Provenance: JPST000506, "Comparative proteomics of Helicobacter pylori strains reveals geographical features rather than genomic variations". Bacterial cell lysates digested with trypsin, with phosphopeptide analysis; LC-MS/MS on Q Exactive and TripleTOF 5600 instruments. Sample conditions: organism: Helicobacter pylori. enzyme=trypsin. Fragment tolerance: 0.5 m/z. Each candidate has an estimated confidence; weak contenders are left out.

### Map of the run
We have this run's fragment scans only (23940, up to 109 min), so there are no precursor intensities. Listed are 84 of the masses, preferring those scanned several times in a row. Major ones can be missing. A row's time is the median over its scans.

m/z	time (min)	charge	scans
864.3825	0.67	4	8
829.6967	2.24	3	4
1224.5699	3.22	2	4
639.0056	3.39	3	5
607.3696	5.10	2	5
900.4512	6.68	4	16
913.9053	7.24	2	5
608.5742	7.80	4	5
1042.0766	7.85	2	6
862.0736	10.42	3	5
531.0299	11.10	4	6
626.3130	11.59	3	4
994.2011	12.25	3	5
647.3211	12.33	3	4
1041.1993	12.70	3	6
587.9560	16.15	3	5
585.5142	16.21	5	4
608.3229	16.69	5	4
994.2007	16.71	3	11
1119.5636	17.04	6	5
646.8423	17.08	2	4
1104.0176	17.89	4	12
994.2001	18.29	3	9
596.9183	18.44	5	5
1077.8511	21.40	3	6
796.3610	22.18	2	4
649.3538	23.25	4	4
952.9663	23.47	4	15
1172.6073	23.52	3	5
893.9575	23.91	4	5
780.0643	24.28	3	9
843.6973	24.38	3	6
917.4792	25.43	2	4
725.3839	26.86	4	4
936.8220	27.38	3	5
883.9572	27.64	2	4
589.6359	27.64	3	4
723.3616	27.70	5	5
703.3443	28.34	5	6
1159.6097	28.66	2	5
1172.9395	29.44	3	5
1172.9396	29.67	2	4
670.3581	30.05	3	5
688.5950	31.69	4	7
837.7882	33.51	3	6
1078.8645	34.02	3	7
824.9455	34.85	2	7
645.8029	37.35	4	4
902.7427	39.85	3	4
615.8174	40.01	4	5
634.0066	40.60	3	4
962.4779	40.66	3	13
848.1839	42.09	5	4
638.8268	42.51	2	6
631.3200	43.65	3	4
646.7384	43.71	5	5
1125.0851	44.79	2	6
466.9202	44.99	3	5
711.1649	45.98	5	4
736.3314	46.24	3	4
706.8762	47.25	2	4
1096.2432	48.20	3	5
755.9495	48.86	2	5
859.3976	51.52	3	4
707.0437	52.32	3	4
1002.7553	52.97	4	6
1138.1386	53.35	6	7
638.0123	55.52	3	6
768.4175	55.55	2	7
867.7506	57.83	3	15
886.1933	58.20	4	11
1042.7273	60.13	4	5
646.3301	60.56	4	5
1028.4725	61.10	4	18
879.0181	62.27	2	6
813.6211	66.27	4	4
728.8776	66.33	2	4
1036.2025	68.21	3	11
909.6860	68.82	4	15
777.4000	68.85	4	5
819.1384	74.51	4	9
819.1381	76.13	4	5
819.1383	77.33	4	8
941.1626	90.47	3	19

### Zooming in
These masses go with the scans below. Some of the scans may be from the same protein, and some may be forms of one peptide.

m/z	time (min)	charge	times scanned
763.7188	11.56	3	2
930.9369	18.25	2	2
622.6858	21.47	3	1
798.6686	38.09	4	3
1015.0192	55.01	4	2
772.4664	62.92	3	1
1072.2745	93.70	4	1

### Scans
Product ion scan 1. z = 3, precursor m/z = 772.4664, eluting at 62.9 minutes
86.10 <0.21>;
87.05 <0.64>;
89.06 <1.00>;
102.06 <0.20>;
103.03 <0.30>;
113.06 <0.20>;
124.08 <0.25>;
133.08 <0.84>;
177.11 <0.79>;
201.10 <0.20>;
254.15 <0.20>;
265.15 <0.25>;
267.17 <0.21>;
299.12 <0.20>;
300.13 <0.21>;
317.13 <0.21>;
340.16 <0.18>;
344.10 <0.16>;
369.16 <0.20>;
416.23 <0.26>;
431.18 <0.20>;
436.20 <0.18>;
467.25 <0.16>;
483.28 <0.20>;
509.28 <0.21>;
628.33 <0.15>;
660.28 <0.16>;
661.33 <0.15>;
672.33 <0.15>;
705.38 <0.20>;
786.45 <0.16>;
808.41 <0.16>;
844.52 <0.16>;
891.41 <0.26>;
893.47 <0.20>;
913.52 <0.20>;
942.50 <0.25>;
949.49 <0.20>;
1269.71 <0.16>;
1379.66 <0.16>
Call: IQTITAQTHKRPKLAVILVGK (0.90)
Identified fragments:
- y4, 416.23
- y5(2+), 265.15
- b6 or y6, 628.33
- b15(2+) or y15(2+), 844.52
- imm(L/I), 86.10

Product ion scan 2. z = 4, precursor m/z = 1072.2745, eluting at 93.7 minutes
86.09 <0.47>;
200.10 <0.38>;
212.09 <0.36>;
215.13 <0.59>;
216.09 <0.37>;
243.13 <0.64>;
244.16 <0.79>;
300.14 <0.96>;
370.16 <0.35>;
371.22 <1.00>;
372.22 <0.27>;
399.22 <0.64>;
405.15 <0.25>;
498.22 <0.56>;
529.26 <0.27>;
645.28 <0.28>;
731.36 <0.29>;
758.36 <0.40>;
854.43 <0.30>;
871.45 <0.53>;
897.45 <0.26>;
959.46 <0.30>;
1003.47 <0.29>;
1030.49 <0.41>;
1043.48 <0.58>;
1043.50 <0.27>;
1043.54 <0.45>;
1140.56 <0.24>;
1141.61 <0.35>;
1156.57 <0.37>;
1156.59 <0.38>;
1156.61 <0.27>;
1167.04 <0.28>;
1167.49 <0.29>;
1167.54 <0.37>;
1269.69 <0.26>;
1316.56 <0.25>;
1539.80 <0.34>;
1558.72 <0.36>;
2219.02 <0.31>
Call: LEITEQEALLLFGDSVM[+15.9949]VNYSSVNHERIASVIESWYK (0.60); or something unlisted (0.40)
Identified fragments:
- y16(2+), 959.46
- b2, 243.13
- b10, 1140.56
- y27-H2O(3+), 1043.50
- b8-NH3, 897.45
- a2, 215.13
- b18(2+) or y17(2+), 1003.47
- y19(2+) or b20(2+), 1141.61
- imm(L/I), 86.09

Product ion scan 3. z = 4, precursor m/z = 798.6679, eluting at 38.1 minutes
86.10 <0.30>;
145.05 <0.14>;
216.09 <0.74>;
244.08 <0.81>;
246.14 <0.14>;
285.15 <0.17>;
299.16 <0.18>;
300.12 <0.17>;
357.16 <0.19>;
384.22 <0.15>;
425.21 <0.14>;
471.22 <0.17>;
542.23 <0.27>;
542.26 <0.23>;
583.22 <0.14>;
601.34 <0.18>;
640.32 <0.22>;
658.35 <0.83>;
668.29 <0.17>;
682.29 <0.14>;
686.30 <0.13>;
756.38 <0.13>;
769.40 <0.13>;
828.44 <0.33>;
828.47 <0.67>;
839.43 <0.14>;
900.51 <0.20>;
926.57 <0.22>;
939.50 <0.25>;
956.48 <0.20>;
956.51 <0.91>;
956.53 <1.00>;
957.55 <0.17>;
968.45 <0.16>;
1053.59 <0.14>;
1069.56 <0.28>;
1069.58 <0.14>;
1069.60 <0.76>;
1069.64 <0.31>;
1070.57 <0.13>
Call: ISFSYLKEVLVIM[+15.9949]C[+57.0215]TGGVSASGFKSLLLR (0.90)
Identified fragments:
- y5, 601.34
- y17(2+), 900.51
- b7, 839.43
- b8, 968.45
- b11(2+), 640.32
- y3-NH3, 384.22
- imm(L/I), 86.10

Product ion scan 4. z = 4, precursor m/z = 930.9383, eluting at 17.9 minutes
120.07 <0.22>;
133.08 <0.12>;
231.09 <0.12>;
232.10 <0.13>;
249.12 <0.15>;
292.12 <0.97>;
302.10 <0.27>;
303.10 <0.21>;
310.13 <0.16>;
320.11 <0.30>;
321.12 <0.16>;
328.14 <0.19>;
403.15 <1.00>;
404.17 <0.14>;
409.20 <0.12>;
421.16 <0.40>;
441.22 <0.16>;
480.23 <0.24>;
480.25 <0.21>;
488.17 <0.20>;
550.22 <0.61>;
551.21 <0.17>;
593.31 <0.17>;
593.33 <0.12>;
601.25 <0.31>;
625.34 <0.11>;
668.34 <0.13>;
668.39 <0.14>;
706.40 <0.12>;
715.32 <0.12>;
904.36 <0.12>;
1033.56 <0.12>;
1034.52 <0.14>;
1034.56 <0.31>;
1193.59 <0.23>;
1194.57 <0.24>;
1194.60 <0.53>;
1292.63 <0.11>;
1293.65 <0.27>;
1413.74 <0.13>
Call: AANAISPFYLSNQKADMYTYGFGTDMLFNIIDK at M+1 (0.50); or AANAISPFYLSDQKADMYTYGFGTDMLFNIIDK (0.30); or DASFAQGM[+15.9949]LANASAQAKMLSLADQVGQAINPSNLTGN (0.05); or something unlisted (0.15)
Identified fragments, assuming the first:
- y4, 488.17
- y12, 1413.74
- y31(3+), 1193.59
- b4, 328.14
- b5, 441.22
- b7, 625.34
- b4-H2O, 310.13
- imm(F), 120.07

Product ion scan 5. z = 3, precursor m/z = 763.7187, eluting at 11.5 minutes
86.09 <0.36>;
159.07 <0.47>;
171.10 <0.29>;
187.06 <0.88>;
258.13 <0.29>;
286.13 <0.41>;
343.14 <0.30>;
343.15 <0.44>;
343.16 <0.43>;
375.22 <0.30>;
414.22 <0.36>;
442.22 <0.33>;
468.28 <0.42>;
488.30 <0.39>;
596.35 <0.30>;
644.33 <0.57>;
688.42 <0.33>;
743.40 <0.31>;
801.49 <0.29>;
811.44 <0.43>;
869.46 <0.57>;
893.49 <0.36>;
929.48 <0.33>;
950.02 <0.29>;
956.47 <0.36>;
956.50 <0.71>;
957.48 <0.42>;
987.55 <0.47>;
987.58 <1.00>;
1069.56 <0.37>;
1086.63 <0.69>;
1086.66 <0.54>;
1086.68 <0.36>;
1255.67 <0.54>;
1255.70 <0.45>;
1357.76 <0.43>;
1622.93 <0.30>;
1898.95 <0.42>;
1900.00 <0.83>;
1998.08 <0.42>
Call: unknown

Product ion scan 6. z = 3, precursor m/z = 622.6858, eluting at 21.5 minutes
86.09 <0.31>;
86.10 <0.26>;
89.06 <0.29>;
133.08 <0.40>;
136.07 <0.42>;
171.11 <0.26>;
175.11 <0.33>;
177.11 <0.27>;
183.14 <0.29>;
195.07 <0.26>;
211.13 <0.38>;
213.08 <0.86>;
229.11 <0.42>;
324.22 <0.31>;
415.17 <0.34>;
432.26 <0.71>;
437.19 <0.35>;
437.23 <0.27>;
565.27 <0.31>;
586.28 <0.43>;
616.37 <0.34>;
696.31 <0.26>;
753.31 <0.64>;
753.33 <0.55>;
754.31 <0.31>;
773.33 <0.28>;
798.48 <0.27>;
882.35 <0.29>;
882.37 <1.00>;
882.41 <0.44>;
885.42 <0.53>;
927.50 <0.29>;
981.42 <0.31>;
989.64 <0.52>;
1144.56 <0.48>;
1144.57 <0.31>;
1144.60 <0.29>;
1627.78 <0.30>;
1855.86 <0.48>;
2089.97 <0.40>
Call: IPLKTPPLMPLIGANPPP (0.45); or something unlisted (0.55)
Identified fragments:
- y2, 213.08
- b2, 211.13
- b3, 324.22
- y2-H2O, 195.07
- a2, 183.14
- imm(L/I), 86.09

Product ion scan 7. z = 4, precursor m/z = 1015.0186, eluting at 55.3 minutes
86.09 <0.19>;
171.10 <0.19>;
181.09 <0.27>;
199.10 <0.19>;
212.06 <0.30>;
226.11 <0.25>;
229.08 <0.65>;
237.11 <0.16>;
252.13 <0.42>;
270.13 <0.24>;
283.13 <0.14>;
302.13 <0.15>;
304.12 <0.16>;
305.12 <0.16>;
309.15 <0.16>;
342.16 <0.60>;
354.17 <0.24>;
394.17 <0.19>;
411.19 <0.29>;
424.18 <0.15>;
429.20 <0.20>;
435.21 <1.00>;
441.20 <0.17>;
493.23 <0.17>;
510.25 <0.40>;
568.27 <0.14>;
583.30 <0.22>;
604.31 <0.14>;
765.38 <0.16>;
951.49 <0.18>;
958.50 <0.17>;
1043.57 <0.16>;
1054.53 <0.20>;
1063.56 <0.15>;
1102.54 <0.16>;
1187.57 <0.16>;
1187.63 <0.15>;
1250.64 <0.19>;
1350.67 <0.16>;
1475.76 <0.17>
Call: NLNAPLSFGDGTITFSAHSVINIGEAITNGNPITLVSSSK (0.35); or something unlisted (0.65)
Identified fragments:
- y11, 1102.54
- b3, 342.16
- b5, 510.25
- b8(2+), 429.20
- b12, 1187.57
- y3-NH3, 304.12
- b5-NH3, 493.23
- imm(L/I), 86.09

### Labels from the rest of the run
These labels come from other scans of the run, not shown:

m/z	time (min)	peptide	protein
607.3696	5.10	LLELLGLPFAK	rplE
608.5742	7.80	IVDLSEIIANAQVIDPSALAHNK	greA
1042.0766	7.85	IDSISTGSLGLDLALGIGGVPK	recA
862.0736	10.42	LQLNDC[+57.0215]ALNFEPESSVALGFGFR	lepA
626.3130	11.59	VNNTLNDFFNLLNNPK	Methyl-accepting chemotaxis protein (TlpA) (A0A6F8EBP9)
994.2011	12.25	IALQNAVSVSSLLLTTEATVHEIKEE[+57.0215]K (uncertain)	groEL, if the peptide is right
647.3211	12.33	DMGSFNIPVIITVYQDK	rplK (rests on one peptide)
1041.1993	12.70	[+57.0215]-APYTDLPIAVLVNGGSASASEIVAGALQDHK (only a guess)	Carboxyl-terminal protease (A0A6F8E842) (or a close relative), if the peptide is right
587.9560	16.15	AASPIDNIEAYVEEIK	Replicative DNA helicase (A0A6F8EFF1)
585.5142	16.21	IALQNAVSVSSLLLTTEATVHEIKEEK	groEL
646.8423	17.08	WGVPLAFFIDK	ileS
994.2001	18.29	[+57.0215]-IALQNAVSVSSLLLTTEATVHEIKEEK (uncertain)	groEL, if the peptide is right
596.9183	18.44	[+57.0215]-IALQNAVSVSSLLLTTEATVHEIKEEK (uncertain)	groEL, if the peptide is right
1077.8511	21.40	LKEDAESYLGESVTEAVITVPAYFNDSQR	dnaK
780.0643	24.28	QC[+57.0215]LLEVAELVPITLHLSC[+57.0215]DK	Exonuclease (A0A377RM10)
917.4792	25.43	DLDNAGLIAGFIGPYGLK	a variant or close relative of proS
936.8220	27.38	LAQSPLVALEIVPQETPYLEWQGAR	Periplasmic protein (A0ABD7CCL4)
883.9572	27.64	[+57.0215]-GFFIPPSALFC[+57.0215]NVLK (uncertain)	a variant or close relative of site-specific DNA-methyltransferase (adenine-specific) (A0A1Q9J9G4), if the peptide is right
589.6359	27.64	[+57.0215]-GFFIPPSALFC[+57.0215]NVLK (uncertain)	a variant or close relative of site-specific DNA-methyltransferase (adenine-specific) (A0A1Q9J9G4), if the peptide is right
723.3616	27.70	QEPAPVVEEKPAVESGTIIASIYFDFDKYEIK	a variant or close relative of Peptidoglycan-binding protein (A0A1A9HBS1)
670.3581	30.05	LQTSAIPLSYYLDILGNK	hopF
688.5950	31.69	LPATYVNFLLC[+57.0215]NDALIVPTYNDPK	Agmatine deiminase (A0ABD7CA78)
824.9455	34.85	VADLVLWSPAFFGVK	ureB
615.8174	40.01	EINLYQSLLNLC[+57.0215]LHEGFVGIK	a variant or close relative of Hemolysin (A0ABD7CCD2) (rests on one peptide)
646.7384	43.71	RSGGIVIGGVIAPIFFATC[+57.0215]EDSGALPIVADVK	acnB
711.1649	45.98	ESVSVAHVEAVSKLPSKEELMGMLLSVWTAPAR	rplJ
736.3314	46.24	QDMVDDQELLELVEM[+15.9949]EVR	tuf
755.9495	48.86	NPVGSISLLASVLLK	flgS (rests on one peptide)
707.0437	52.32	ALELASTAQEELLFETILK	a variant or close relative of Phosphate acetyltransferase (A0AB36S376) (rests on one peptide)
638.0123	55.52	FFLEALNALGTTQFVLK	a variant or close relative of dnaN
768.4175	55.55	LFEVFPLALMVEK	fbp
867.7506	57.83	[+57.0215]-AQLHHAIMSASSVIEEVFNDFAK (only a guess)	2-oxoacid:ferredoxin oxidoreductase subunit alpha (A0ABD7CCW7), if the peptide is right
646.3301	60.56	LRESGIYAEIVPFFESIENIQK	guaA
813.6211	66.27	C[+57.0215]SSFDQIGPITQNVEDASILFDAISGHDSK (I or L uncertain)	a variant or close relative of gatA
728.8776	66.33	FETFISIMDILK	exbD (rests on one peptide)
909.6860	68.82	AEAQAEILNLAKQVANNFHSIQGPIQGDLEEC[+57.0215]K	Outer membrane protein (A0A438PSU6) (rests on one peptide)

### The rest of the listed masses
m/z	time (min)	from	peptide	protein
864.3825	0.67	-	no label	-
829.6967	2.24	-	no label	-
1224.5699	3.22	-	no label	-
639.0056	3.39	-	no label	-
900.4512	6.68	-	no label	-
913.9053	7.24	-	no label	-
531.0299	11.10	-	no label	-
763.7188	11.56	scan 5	no label	-
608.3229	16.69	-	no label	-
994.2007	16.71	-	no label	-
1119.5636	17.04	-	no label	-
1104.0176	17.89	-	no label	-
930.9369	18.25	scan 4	AANAISPFYLSNQKADMYTYGFGTDMLFNIIDK at M+1 (only a guess)	-
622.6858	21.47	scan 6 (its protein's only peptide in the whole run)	IPLKTPPLMPLIGANPPP (only a guess)	Flagellar hook-length control protein FliK (A0A496H3R6), if the peptide is right (rests on one peptide)
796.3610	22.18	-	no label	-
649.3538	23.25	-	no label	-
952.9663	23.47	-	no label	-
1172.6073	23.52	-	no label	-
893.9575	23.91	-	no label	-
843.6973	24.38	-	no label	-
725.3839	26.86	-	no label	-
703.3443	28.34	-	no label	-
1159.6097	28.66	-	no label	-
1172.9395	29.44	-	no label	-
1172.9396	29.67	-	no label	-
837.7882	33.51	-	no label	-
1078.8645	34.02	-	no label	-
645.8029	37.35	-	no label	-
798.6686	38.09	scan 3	ISFSYLKEVLVIM[+15.9949]C[+57.0215]TGGVSASGFKSLLLR	a variant or close relative of Glycosyltransferase (A0ABD7CBP6)
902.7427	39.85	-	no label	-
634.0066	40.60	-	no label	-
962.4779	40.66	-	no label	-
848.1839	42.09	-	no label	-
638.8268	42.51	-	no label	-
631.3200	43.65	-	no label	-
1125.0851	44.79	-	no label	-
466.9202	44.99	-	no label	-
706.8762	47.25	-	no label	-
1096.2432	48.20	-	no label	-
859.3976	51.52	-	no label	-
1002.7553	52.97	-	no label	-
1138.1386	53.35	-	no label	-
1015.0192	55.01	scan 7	NLNAPLSFGDGTITFSAHSVINIGEAITNGNPITLVSSSK (only a guess)	-
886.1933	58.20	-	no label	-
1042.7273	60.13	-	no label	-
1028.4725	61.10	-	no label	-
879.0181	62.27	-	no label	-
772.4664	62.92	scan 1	IQTITAQTHKRPKLAVILVGK	a variant or close relative of folD
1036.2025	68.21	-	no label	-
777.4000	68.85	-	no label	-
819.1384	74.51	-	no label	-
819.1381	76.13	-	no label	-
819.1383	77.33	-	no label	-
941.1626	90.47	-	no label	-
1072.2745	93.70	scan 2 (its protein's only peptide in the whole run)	LEITEQEALLLFGDSVM[+15.9949]VNYSSVNHERIASVIESWYK (uncertain)	Portal protein (A0ABD6QWS9), if the peptide is right (rests on one peptide)